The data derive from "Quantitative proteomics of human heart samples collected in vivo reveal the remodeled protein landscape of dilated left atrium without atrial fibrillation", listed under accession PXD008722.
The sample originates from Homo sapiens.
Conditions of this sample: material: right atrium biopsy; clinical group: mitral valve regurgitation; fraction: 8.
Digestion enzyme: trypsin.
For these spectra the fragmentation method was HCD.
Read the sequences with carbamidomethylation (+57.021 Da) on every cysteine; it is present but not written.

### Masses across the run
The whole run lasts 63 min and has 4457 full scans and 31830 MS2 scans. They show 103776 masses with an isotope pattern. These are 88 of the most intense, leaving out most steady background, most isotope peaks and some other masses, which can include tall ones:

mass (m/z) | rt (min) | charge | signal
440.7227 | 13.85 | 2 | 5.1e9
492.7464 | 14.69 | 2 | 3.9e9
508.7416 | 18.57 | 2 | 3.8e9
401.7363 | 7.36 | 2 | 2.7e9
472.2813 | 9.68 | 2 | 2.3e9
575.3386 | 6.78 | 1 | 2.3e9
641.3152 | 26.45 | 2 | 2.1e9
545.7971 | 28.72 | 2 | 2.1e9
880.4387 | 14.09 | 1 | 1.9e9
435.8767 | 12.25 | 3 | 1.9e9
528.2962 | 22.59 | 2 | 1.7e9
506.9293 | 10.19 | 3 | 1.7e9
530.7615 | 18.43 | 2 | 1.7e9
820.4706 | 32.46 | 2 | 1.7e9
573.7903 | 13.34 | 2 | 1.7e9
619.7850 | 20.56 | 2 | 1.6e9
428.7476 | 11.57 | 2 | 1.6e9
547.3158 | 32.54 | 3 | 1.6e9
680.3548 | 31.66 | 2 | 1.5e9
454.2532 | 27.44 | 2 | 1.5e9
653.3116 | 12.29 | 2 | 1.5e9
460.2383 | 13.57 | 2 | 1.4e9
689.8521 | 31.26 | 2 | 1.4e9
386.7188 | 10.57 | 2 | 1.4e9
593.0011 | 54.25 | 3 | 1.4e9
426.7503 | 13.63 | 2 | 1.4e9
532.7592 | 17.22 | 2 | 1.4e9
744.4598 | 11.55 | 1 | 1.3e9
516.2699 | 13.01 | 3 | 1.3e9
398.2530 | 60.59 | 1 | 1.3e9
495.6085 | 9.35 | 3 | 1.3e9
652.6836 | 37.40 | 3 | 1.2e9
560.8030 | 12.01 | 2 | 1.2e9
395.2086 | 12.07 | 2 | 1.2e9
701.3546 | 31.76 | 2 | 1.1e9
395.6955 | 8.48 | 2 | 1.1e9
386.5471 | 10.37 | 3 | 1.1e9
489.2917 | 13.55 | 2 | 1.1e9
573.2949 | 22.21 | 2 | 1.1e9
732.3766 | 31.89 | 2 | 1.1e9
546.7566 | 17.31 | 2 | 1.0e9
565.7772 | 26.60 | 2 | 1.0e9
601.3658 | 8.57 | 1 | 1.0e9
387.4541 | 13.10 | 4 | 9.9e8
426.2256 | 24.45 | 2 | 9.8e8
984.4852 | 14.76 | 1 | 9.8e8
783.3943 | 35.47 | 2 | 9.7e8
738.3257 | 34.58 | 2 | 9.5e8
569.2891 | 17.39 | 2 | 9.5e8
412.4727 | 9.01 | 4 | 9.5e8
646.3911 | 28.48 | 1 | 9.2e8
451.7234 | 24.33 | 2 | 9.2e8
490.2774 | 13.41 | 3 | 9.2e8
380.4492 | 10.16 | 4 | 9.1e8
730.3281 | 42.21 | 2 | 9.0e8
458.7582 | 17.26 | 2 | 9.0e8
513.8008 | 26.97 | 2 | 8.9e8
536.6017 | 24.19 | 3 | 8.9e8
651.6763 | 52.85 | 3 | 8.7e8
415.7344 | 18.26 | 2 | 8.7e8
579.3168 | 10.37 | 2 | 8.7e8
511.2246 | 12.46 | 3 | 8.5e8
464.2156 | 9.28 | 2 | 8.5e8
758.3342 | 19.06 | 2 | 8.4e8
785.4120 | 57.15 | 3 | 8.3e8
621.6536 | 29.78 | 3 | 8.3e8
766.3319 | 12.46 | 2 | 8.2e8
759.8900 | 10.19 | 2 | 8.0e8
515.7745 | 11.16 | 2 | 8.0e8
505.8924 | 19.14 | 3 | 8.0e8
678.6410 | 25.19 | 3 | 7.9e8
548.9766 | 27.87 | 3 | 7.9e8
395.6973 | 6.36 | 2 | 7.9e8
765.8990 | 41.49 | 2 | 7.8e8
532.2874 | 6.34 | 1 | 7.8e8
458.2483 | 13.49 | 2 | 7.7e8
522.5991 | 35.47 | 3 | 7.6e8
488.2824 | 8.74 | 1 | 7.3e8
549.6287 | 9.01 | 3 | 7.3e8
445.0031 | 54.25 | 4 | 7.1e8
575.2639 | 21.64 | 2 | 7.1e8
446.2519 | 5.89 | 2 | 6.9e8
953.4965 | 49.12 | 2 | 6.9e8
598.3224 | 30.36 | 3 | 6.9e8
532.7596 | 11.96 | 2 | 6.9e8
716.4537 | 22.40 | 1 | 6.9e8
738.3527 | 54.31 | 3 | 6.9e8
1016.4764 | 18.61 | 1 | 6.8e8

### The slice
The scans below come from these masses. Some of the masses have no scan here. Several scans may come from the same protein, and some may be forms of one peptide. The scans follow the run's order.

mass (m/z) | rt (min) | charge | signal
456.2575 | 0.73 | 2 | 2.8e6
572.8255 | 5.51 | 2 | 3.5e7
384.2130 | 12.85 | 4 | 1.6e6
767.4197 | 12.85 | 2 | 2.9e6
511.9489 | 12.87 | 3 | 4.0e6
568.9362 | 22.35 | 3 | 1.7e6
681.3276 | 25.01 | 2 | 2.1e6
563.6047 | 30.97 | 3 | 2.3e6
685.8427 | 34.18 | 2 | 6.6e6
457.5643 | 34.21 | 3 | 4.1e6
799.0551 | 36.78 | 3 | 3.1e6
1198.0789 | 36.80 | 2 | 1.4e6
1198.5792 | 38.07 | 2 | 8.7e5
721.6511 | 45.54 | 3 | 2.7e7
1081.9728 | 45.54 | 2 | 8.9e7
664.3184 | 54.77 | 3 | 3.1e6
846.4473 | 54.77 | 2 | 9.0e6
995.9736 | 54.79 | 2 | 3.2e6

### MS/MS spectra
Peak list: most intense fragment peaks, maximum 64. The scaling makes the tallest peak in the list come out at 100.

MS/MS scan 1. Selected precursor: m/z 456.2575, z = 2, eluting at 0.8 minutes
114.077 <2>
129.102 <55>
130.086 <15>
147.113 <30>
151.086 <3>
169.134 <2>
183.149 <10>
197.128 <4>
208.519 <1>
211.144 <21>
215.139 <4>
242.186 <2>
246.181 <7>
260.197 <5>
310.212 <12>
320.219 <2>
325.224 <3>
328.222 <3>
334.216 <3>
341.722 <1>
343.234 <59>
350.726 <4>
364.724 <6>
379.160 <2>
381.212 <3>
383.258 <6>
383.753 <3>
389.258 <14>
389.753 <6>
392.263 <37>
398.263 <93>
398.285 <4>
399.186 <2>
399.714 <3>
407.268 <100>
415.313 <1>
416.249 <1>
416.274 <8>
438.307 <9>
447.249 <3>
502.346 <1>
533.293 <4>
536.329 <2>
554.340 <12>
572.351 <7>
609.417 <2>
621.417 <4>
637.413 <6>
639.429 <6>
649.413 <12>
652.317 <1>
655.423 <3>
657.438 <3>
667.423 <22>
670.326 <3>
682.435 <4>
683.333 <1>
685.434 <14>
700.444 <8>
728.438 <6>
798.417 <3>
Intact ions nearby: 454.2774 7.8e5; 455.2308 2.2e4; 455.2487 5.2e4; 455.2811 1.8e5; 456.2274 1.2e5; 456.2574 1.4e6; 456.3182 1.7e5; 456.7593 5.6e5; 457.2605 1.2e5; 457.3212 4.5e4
Likeliest peptide: KLTYCVK
Match probability: 55%
Protein: Helicase POLQ-like (HELQ, Q8TDG4), if the peptide is right
Assignments:
b3: 343.234
y1-H2O: 129.102
y1: 147.113
y1-NH3: 130.086
y2: 246.181
y5: 670.326
b3-H2O: 325.224
precursor-H2O²⁺: 447.249
b2: 242.186
y5-H2O: 652.317

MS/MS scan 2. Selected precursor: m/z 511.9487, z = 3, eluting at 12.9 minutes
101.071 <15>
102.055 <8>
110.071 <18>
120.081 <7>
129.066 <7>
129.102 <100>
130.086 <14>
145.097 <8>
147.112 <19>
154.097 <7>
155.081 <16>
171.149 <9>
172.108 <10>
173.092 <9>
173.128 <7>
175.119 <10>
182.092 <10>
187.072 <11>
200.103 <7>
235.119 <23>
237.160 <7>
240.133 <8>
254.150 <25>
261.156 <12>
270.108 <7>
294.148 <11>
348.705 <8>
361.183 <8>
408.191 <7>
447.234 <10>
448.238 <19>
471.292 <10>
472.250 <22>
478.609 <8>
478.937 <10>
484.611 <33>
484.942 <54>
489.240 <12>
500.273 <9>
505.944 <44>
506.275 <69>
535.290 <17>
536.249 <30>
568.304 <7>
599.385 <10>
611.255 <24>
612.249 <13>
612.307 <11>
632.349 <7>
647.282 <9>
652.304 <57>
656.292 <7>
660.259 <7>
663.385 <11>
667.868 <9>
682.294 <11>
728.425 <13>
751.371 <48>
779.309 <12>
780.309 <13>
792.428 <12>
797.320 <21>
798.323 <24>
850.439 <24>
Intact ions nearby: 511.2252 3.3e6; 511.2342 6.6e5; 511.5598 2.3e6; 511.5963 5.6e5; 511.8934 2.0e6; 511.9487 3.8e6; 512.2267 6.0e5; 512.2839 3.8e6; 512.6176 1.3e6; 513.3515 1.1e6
Likeliest peptide: QAAKTEIEKLQM[+15.9949]K
Match probability: 99%
Protein: Proteasome subunit alpha type-3 (PSMA3, P25788)
Assignments:
y1-H2O: 129.102
precursor-NH3³⁺: 506.275
precursor-H2O³⁺: 505.944
y1: 147.112
y4: 535.290
a1: 101.071
y1-NH3: 130.086
y6-CH4SO: 728.425
y6: 792.428
y5: 663.385
y2: 294.148
b2-H2O: 182.092
a2: 172.108
y5-CH4SO: 599.385
y4-CH4SO: 471.292
y11²⁺: 667.868
int. EIEK: 500.273
E immonium: 102.055
y10²⁺: 632.349
y9²⁺: 568.304
b2: 200.103
Looks chimeric with: HPGDFGADAQGAM[+15.9949]NK [z=3] - b2 235.119, y2 261.156, y3 408.191, y5 536.249, b6 611.255, b7 682.294, b8 797.320

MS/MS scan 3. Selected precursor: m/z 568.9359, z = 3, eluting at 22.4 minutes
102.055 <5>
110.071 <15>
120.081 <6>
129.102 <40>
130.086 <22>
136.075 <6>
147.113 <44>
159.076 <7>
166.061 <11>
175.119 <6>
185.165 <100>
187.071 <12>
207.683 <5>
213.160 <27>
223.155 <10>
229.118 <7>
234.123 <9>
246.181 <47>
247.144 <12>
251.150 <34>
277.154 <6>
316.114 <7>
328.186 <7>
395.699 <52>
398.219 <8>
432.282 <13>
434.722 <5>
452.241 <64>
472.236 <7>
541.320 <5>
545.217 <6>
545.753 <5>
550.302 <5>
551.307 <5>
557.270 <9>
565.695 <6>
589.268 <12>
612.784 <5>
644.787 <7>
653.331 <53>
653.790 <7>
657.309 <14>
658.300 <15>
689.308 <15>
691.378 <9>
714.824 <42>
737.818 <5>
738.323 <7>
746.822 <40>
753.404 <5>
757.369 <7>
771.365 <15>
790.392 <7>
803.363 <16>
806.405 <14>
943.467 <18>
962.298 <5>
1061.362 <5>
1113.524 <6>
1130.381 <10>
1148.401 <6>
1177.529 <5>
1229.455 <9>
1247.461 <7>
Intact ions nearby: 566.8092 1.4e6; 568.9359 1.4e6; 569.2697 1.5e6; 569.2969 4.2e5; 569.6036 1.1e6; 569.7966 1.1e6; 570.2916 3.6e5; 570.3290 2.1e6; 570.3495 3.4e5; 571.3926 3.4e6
Likeliest peptide: VLDAESM[+15.9949]HDCVSVVK
Match probability: 99%
Protein: E3 ubiquitin-protein ligase HUWE1 (HUWE1, Q7Z6Z7)
Assignments:
a2: 185.165
y2: 246.181
y1: 147.113
y13-CH4SO²⁺: 714.824
y13²⁺: 746.822
y1-H2O: 129.102
b2: 213.160
y1-NH3: 130.086
y8: 943.467
y14²⁺: 803.363
H immonium: 110.071
y12²⁺: 689.308
y14-CH4SO²⁺: 771.365
y7: 806.405
y12-CH4SO²⁺: 657.309
y4: 432.282
int. DA: 187.071
y10²⁺: 589.268
y6: 691.378
y10-CH4SO²⁺: 557.270
int. LD: 229.118
b3: 328.186
y13-H2O²⁺ 13C: 738.323
y8²⁺: 472.236
y11²⁺: 653.790
int. DA-CO: 159.076
y11-H2O²⁺: 644.787
int. DAE: 316.114
y9²⁺: 545.753
y13-H2O²⁺: 737.818
E immonium: 102.055
y10: 1177.529

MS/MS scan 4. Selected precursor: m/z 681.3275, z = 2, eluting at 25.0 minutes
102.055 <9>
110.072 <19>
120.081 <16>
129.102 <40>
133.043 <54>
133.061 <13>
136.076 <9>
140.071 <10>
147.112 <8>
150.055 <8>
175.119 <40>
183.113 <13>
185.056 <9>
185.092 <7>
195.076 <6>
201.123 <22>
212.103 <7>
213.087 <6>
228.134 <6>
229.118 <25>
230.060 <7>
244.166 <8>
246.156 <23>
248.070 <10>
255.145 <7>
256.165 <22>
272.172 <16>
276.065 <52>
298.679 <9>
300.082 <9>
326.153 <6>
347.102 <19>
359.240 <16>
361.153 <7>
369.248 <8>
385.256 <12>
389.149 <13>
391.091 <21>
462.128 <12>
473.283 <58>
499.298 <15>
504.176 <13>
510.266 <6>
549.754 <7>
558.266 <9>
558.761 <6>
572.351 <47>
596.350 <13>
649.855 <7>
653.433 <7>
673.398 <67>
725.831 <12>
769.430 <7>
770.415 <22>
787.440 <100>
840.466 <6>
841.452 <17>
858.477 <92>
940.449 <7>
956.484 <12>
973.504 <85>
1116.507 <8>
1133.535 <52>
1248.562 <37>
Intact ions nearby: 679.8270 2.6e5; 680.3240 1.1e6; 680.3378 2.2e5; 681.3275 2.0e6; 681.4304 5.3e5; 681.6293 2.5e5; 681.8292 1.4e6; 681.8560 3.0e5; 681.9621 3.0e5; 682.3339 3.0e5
Likeliest peptide: LDCDANTVNLAR
Match probability: 99%
Protein: E3 ubiquitin-protein ligase RNF146 (RNF146, Q9NTX7)
Assignments:
y7: 787.440
y8: 858.477
y9: 973.504
y6: 673.398
y4: 473.283
C(cam) immonium: 133.043
y10: 1133.535
int. DC: 276.065
y5: 572.351
y1: 175.119
y11: 1248.562
b2: 229.118
y2: 246.156
y7-NH3: 770.415
a2: 201.123
int. DCD: 391.091
int. CDA: 347.102
y8-NH3: 841.452
y3: 359.240
b3: 389.149
b4: 504.176
int. DCDA: 462.128
y9-NH3: 956.484
int. DC-CO: 248.070
y10-H2O²⁺: 558.266
b10: 1116.507
y7-H2O: 769.430
a3: 361.153
y8-H2O: 840.466
y10-NH3²⁺: 558.761
int. NL: 228.134

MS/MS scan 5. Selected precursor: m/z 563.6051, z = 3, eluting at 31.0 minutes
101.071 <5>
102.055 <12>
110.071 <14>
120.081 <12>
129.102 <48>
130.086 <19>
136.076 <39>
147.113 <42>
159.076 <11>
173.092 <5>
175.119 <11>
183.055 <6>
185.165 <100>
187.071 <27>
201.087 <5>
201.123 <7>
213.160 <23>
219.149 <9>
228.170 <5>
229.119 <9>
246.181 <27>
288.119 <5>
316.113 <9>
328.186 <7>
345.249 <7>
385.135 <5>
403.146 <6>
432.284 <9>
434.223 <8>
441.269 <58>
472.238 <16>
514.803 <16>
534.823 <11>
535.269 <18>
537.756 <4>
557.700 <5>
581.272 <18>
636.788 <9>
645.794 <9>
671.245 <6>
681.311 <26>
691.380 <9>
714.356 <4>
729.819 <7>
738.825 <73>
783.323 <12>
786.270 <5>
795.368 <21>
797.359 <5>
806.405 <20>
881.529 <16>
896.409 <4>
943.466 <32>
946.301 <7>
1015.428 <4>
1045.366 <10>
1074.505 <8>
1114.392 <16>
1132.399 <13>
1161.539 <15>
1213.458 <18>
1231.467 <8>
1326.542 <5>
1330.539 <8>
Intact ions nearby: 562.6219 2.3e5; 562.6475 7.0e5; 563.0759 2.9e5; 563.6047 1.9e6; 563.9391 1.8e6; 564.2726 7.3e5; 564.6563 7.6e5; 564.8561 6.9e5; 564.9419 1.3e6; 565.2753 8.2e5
Against scan 3, the neutral mass is about 15.99 Da lighter. Recurring here: scan 3's b3, y1, y2, y4, y6, y7, y8 and y8²⁺. Moved by the same mass, divided by the ion's charge: that scan's y9²⁺ to 537.756, y10 to 1161.539, y10²⁺ to 581.272, y11²⁺ to 645.794, y12²⁺ to 681.311.
Likeliest peptide: VLDAESMHDCVSVVK
Match probability: 99%
Protein: E3 ubiquitin-protein ligase HUWE1 (HUWE1, Q7Z6Z7)
Assignments:
a2: 185.165
y13²⁺: 738.825
y1-H2O: 129.102
y1: 147.113
y8: 943.466
int. DA: 187.071
y2: 246.181
y12²⁺: 681.311
b2: 213.160
y14²⁺: 795.368
y7: 806.405
y1-NH3: 130.086
y10²⁺: 581.272
y8²⁺: 472.238
y10: 1161.539
H immonium: 110.071
E immonium: 102.055
int. DA-CO: 159.076
y11²⁺: 645.794
int. DAE: 316.113
y4: 432.284
int. LD: 229.119
y6: 691.380
y11-H2O²⁺: 636.788
y9: 1074.505
int. LD-CO: 201.123
y13-H2O²⁺: 729.819
y3: 345.249
b3: 328.186
int. DAES: 403.146
int. AES: 288.119
y2-H2O: 228.170
int. AE: 201.087
b12-H2O: 1326.542
int. AE-CO: 173.092
y9²⁺: 537.756

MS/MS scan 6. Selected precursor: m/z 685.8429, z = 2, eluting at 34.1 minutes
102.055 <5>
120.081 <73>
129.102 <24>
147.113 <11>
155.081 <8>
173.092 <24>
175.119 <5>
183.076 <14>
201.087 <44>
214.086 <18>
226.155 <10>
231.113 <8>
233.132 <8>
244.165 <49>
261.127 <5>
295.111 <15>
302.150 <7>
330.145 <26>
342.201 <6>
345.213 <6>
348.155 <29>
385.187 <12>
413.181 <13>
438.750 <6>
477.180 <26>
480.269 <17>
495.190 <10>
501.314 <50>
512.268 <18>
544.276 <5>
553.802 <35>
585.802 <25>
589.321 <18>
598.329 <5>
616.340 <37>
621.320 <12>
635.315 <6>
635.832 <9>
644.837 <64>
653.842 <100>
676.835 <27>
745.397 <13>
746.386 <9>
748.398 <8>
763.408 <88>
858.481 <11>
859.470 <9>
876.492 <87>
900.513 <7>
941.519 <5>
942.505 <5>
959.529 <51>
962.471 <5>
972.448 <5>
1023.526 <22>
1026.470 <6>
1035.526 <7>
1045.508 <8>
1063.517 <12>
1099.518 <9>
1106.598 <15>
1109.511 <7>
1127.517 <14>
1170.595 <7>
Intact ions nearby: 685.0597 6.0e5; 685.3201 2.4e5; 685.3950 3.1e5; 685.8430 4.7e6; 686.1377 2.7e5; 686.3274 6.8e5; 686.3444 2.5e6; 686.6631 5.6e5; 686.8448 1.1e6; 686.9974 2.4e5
Likeliest peptide: EAFM[+15.9949]LFDRTPK
Match probability: 99%
Protein: Myosin light chain 3 (MYL3, P08590)
Assignments:
precursor-CH4SO²⁺: 653.842
y6: 763.408
y7: 876.492
F immonium: 120.081
y8-CH4SO: 959.529
y4: 501.314
y2: 244.165
b2: 201.087
y5: 616.340
y9-CH4SO²⁺: 553.802
b3: 348.155
precursor-H2O²⁺: 676.835
b4-H2O: 477.180
b3-H2O: 330.145
y9²⁺: 585.802
a2: 173.092
y1-H2O: 129.102
y8: 1023.526
y10-CH4SO²⁺: 589.321
y8²⁺: 512.268
y8-CH4SO²⁺: 480.269
y9-CH4SO: 1106.598
int. FM[+15.9949]: 295.111
b2-H2O: 183.076
b9: 1127.517
y6-H2O: 745.397
b9-CH4SO: 1063.517
y10²⁺: 621.320
y1: 147.113
y7-H2O: 858.481
b4: 495.190
y2-H2O: 226.155
y7-NH3: 859.470
a9: 1099.518
y6-NH3: 746.386
int. M[+15.9949]L-CO: 233.132
y9: 1170.595
b9-H2O: 1109.511
b8: 1026.470
y3: 345.213
y7²⁺: 438.750
b8-CH4SO: 962.471
y5-H2O: 598.329
a1: 102.055
b5-CH4SO: 544.276
int. M[+15.9949]L: 261.127

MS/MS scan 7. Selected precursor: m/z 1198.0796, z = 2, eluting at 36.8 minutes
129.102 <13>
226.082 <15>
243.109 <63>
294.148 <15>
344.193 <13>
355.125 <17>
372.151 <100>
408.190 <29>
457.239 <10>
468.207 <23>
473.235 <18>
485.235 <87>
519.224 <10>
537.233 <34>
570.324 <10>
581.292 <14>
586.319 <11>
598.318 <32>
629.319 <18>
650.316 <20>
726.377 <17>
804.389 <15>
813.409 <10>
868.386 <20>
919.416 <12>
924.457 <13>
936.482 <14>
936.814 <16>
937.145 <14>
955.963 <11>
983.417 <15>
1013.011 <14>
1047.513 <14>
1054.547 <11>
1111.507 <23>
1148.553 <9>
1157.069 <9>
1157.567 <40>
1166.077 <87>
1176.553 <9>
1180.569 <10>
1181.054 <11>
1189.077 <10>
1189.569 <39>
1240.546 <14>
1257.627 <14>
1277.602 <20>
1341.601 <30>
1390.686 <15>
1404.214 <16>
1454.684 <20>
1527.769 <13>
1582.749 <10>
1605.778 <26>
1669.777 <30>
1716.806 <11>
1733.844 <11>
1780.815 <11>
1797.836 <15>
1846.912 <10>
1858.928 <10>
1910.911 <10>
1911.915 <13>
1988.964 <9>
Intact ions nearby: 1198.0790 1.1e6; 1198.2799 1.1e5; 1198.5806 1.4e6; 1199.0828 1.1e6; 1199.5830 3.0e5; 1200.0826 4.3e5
Likeliest peptide: NQELLQSQLTEKDSMIENM[+15.9949]K
Match probability: 99%
Protein: General vesicular transport factor p115 (USO1, O60763)
Assignments:
b3: 372.151
b4: 485.235
precursor-CH4SO²⁺: 1166.077
b2: 243.109
precursor-NH3²⁺: 1189.569
y4: 537.233
b5: 598.318
y14: 1669.777
y11: 1341.601
y3: 408.190
y14-CH4SO: 1605.778
b4-NH3: 468.207
y9: 1111.507
y5: 650.316
y7: 868.386
y11-CH4SO: 1277.602
y12: 1454.684
y4-CH4SO: 473.235
b6: 726.377
b3-NH3: 355.125
b2-NH3: 226.082
y15: 1797.836
y2: 294.148
y8: 983.417
y12-CH4SO: 1390.686
y7-CH4SO: 804.389
y10: 1240.546
y9-CH4SO: 1047.513
b5-NH3: 581.292
y16 13C: 1911.915
y3-CH4SO: 344.193
b13: 1527.769
y1-H2O: 129.102
y8-CH4SO: 919.416
y15-CH4SO: 1733.844
y16²⁺: 955.963
y15-NH3: 1780.815
y5-CH4SO: 586.319
b9: 1054.547
precursor-H2O²⁺: 1189.077
y16-CH4SO: 1846.912
a5: 570.324
y16: 1910.911
b16: 1858.928
b7: 813.409
y13: 1582.749
a4: 457.239
y4-H2O: 519.224
y10-CH4SO: 1176.553

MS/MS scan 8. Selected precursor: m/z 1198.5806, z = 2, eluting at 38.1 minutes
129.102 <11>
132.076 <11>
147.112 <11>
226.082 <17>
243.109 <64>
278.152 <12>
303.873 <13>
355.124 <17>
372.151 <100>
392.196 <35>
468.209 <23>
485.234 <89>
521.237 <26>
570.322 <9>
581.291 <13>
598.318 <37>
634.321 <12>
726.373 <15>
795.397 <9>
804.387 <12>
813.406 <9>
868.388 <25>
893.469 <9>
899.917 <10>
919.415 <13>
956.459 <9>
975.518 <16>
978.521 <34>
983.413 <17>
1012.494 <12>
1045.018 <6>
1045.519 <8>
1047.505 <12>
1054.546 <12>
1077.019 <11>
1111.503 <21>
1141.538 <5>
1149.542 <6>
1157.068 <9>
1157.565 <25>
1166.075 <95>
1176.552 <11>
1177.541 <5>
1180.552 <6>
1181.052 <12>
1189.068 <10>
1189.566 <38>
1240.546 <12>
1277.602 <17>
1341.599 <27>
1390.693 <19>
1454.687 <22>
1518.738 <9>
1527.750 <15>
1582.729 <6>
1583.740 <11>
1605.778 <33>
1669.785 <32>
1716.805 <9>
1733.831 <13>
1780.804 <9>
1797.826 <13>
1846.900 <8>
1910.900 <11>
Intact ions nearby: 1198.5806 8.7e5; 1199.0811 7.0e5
Likeliest peptide: NQELLQSQLTEKDSM[+15.9949]IENMK isolated at M+1
Match probability: 99%
Protein: General vesicular transport factor p115 (USO1, O60763)
Assignments:
b3: 372.151
precursor-CH4SO²⁺: 1166.075
b4: 485.234
b2: 243.109
precursor-NH3²⁺: 1189.566
b5: 598.318
y3: 392.196
y14-CH4SO: 1605.778
y14: 1669.785
y11: 1341.599
y4: 521.237
y7: 868.388
b4-NH3: 468.209
y12: 1454.687
y9: 1111.503
y8: 983.413
b2-NH3: 226.082
y11-CH4SO: 1277.602
b3-NH3: 355.124
b13: 1527.750
b6: 726.373
y15-CH4SO: 1733.831
b5-NH3: 581.291
y15: 1797.826
y8-CH4SO: 919.415
y5: 634.321
y7-CH4SO: 804.387
y2: 278.152
b9: 1054.546
y17²⁺: 1012.494
y10: 1240.546
y9-CH4SO: 1047.505
y1-H2O: 129.102
y16: 1910.900
y10-CH4SO: 1176.552
y1: 147.112
y18²⁺: 1077.019
y13 13C: 1583.740
precursor-H2O²⁺: 1189.068
b7: 813.406
y15-NH3: 1780.804
y13-CH4SO: 1518.738
a5: 570.322
b7-H2O: 795.397
y18-CH4SO²⁺ 13C: 1045.519
y18-CH4SO²⁺: 1045.018
y13: 1582.729

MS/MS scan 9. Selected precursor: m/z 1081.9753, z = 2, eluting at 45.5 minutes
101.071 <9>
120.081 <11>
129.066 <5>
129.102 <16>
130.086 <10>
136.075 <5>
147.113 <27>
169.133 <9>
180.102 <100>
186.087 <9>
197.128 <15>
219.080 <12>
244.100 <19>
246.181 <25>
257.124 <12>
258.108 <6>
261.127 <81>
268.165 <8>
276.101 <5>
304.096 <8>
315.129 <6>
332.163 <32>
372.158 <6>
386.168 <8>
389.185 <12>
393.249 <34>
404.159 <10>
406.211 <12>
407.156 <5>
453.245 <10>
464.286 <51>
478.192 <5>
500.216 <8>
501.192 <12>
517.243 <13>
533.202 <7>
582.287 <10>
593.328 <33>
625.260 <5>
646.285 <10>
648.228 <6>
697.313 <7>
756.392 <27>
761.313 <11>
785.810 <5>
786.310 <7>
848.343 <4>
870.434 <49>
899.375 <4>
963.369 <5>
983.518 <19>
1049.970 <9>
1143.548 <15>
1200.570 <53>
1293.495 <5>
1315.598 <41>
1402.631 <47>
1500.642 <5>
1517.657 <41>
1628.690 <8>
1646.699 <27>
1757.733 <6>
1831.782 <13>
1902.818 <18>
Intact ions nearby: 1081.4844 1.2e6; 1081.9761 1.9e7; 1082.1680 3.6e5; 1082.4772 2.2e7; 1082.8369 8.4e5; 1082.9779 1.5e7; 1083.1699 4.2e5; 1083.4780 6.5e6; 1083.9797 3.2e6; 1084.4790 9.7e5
Likeliest peptide: LM[+15.9949]AGQEDSN[+0.9840]GCINYEAFVK
Match probability: 99%
Protein: Myosin light chain 3 (MYL3, P08590) (or a close relative)
Assignments:
b2: 261.127
y10: 1200.570
y4: 464.286
y7: 870.434
y12: 1402.631
y13: 1517.657
y11: 1315.598
y3: 393.249
y5: 593.328
b3: 332.163
y6: 756.392
y1: 147.113
y14: 1646.699
y2: 246.181
y8: 983.518
y17: 1902.818
y1-H2O: 129.102
b2-CH4SO: 197.128
y9: 1143.548
b5: 517.243
y16: 1831.782
int. AGQ: 257.124
b4: 389.185
int. M[+15.9949]A: 219.080
F immonium: 120.081
b7: 761.313
y1-NH3: 130.086
b5-CH4SO: 453.245
b6: 646.285
int. M[+15.9949]AGQ: 404.159
b6-CH4SO: 582.287
int. GQ: 186.087
Q immonium: 101.071
precursor-CH4SO²⁺: 1049.970
b5-NH3: 500.216
y14-H2O: 1628.690
b3-CH4SO: 268.165
int. AGQE: 386.168
b7-CH4SO: 697.313
int. QE: 258.108
y15-NH3: 1757.733
int. GQE: 315.129
Y immonium: 136.075
int. M[+15.9949]AG: 276.101
int. NYEA: 478.192
int. NYE: 407.156
y13-NH3: 1500.642
int. AG: 129.066
b9: 963.369
b9-CH4SO: 899.375
b8: 848.343

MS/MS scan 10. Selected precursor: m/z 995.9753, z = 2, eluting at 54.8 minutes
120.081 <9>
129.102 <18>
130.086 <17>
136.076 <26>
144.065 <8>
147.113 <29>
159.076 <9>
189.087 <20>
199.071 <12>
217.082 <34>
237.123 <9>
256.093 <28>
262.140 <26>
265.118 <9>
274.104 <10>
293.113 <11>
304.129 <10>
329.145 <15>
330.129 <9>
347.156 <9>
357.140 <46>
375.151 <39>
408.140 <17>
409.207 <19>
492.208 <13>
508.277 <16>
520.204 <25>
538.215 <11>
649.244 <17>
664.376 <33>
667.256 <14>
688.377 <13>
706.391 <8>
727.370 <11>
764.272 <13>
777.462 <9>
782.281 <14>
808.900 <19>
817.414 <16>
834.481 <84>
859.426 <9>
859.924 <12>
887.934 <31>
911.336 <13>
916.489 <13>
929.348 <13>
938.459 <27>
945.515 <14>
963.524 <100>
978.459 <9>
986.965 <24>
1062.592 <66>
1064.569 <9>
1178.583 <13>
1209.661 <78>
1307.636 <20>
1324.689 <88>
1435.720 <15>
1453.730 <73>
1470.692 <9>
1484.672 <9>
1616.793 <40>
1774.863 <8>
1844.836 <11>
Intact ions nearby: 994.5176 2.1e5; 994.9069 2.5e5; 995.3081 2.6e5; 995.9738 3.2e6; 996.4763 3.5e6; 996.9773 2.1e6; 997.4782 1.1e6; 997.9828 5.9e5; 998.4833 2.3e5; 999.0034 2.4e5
Likeliest peptide: DTGTYEDFVEGLRVFDK
Match probability: 99%
Protein: Myosin light chain 3 (MYL3, P08590)
Assignments:
y8: 963.524
y11: 1324.689
y7: 834.481
y10: 1209.661
y12: 1453.730
y9: 1062.592
b4-H2O: 357.140
y13: 1616.793
b4: 375.151
b2: 217.082
y5: 664.376
y15²⁺: 887.934
y1: 147.113
b3-H2O: 256.093
y16²⁺: 938.459
Y immonium: 136.076
y2: 262.140
b5-H2O: 520.204
precursor-H2O²⁺: 986.965
a2: 189.087
y3: 409.207
y13²⁺: 808.900
y1-H2O: 129.102
y1-NH3: 130.086
int. YED: 408.140
b6-H2O: 649.244
y4: 508.277
y12-H2O: 1435.720
b7: 782.281
b6: 667.256
y8-H2O: 945.515
b8: 929.348
b8-H2O: 911.336
b7-H2O: 764.272
y14²⁺ 13C: 859.924
b2-H2O: 199.071
int. YE: 293.113
b16: 1844.836
y12²⁺: 727.370
b5: 538.215
b3: 274.104
y6: 777.462
y14²⁺: 859.426
F immonium: 120.081
int. TY-CO: 237.123
int. TY: 265.118
a4: 347.156
int. TG: 159.076
y15: 1774.863

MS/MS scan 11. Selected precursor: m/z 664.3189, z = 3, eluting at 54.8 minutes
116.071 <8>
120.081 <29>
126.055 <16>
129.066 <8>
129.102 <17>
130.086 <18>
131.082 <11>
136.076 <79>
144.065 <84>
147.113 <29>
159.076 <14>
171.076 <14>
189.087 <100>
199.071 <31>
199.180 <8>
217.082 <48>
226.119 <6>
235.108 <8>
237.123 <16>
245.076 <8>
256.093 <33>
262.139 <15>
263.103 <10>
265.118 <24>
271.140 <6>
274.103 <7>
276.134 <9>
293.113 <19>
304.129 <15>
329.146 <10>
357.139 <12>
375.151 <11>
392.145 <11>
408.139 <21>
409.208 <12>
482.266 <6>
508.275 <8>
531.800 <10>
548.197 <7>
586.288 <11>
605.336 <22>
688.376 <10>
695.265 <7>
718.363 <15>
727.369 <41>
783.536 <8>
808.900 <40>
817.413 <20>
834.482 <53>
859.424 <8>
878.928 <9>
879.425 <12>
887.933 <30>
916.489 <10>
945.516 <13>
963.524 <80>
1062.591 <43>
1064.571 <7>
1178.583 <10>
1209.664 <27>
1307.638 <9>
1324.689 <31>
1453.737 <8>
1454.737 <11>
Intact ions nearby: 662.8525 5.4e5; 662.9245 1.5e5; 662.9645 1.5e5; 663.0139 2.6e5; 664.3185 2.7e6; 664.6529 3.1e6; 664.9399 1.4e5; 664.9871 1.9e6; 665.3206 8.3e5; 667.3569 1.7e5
The same neutral mass as scan 10, at another charge and at about the same time. Recurring here: scan 10's y9, y10, y11, y12, y12²⁺, y13²⁺, y14²⁺ and y15²⁺.
Likeliest peptide: DTGTYEDFVEGLRVFDK
Match probability: 99%
Protein: Myosin light chain 3 (MYL3, P08590)
Assignments:
a2: 189.087
y8: 963.524
Y immonium: 136.076
y7: 834.482
b2: 217.082
y9: 1062.591
y12²⁺: 727.369
y13²⁺: 808.900
b3-H2O: 256.093
b2-H2O: 199.071
y11: 1324.689
y15²⁺: 887.933
F immonium: 120.081
y1: 147.113
y10: 1209.664
int. TY: 265.118
y10²⁺: 605.336
int. YED: 408.139
int. YE: 293.113
y1-NH3: 130.086
y1-H2O: 129.102
int. TY-CO: 237.123
y12-H2O²⁺: 718.363
y2: 262.139
int. TG: 159.076
y8-H2O: 945.516
y3: 409.208
y15-NH3²⁺: 879.425
b4-H2O: 357.139
b4: 375.151
int. EDF: 392.145
int. TG-CO: 131.082
y12 13C: 1454.737
int. DF: 263.103
y9²⁺: 531.800
y15-H2O²⁺: 878.928
int. DF-CO: 235.108
y4: 508.275
y12: 1453.737
y14²⁺: 859.424
int. ED: 245.076
b3: 274.103
y8²⁺: 482.266

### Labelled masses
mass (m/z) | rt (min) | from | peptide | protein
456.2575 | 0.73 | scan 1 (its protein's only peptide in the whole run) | KLTYCVK (uncertain) | HELQ, if the peptide is right (rests on one peptide)
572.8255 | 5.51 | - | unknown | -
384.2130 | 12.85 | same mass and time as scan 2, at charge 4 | QAAKTEIEKLQM[+15.9949]K | PSMA3
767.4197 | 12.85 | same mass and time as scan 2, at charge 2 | QAAKTEIEKLQM[+15.9949]K | PSMA3
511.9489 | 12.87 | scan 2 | QAAKTEIEKLQM[+15.9949]K | PSMA3
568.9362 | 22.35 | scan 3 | VLDAESM[+15.9949]HDCVSVVK | HUWE1
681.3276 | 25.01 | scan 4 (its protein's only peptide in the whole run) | LDCDANTVNLAR | RNF146 (rests on one peptide)
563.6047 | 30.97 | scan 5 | VLDAESMHDCVSVVK | HUWE1
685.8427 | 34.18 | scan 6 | EAFM[+15.9949]LFDRTPK | MYL3
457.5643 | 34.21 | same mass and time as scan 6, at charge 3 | EAFM[+15.9949]LFDRTPK | MYL3
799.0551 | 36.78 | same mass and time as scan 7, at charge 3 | NQELLQSQLTEKDSMIENM[+15.9949]K | USO1
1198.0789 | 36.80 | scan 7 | NQELLQSQLTEKDSMIENM[+15.9949]K | USO1
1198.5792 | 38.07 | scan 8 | NQELLQSQLTEKDSM[+15.9949]IENMK isolated at M+1 | USO1
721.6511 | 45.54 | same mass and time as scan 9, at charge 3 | LM[+15.9949]AGQEDSN[+0.9840]GCINYEAFVK | MYL3 (or a close relative)
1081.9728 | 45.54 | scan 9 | LM[+15.9949]AGQEDSN[+0.9840]GCINYEAFVK | MYL3 (or a close relative)
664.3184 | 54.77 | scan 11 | DTGTYEDFVEGLRVFDK | MYL3
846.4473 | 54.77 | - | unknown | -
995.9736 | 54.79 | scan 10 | DTGTYEDFVEGLRVFDK | MYL3

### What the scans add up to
- Scans 6, 9, 10 and 11: 3 peptides of Myosin light chain 3 (MYL3, P08590). These scans cover residues 56-66, 126-142 and 172-190 of its 195 residues. 1 of the peptides could also come from a close relative.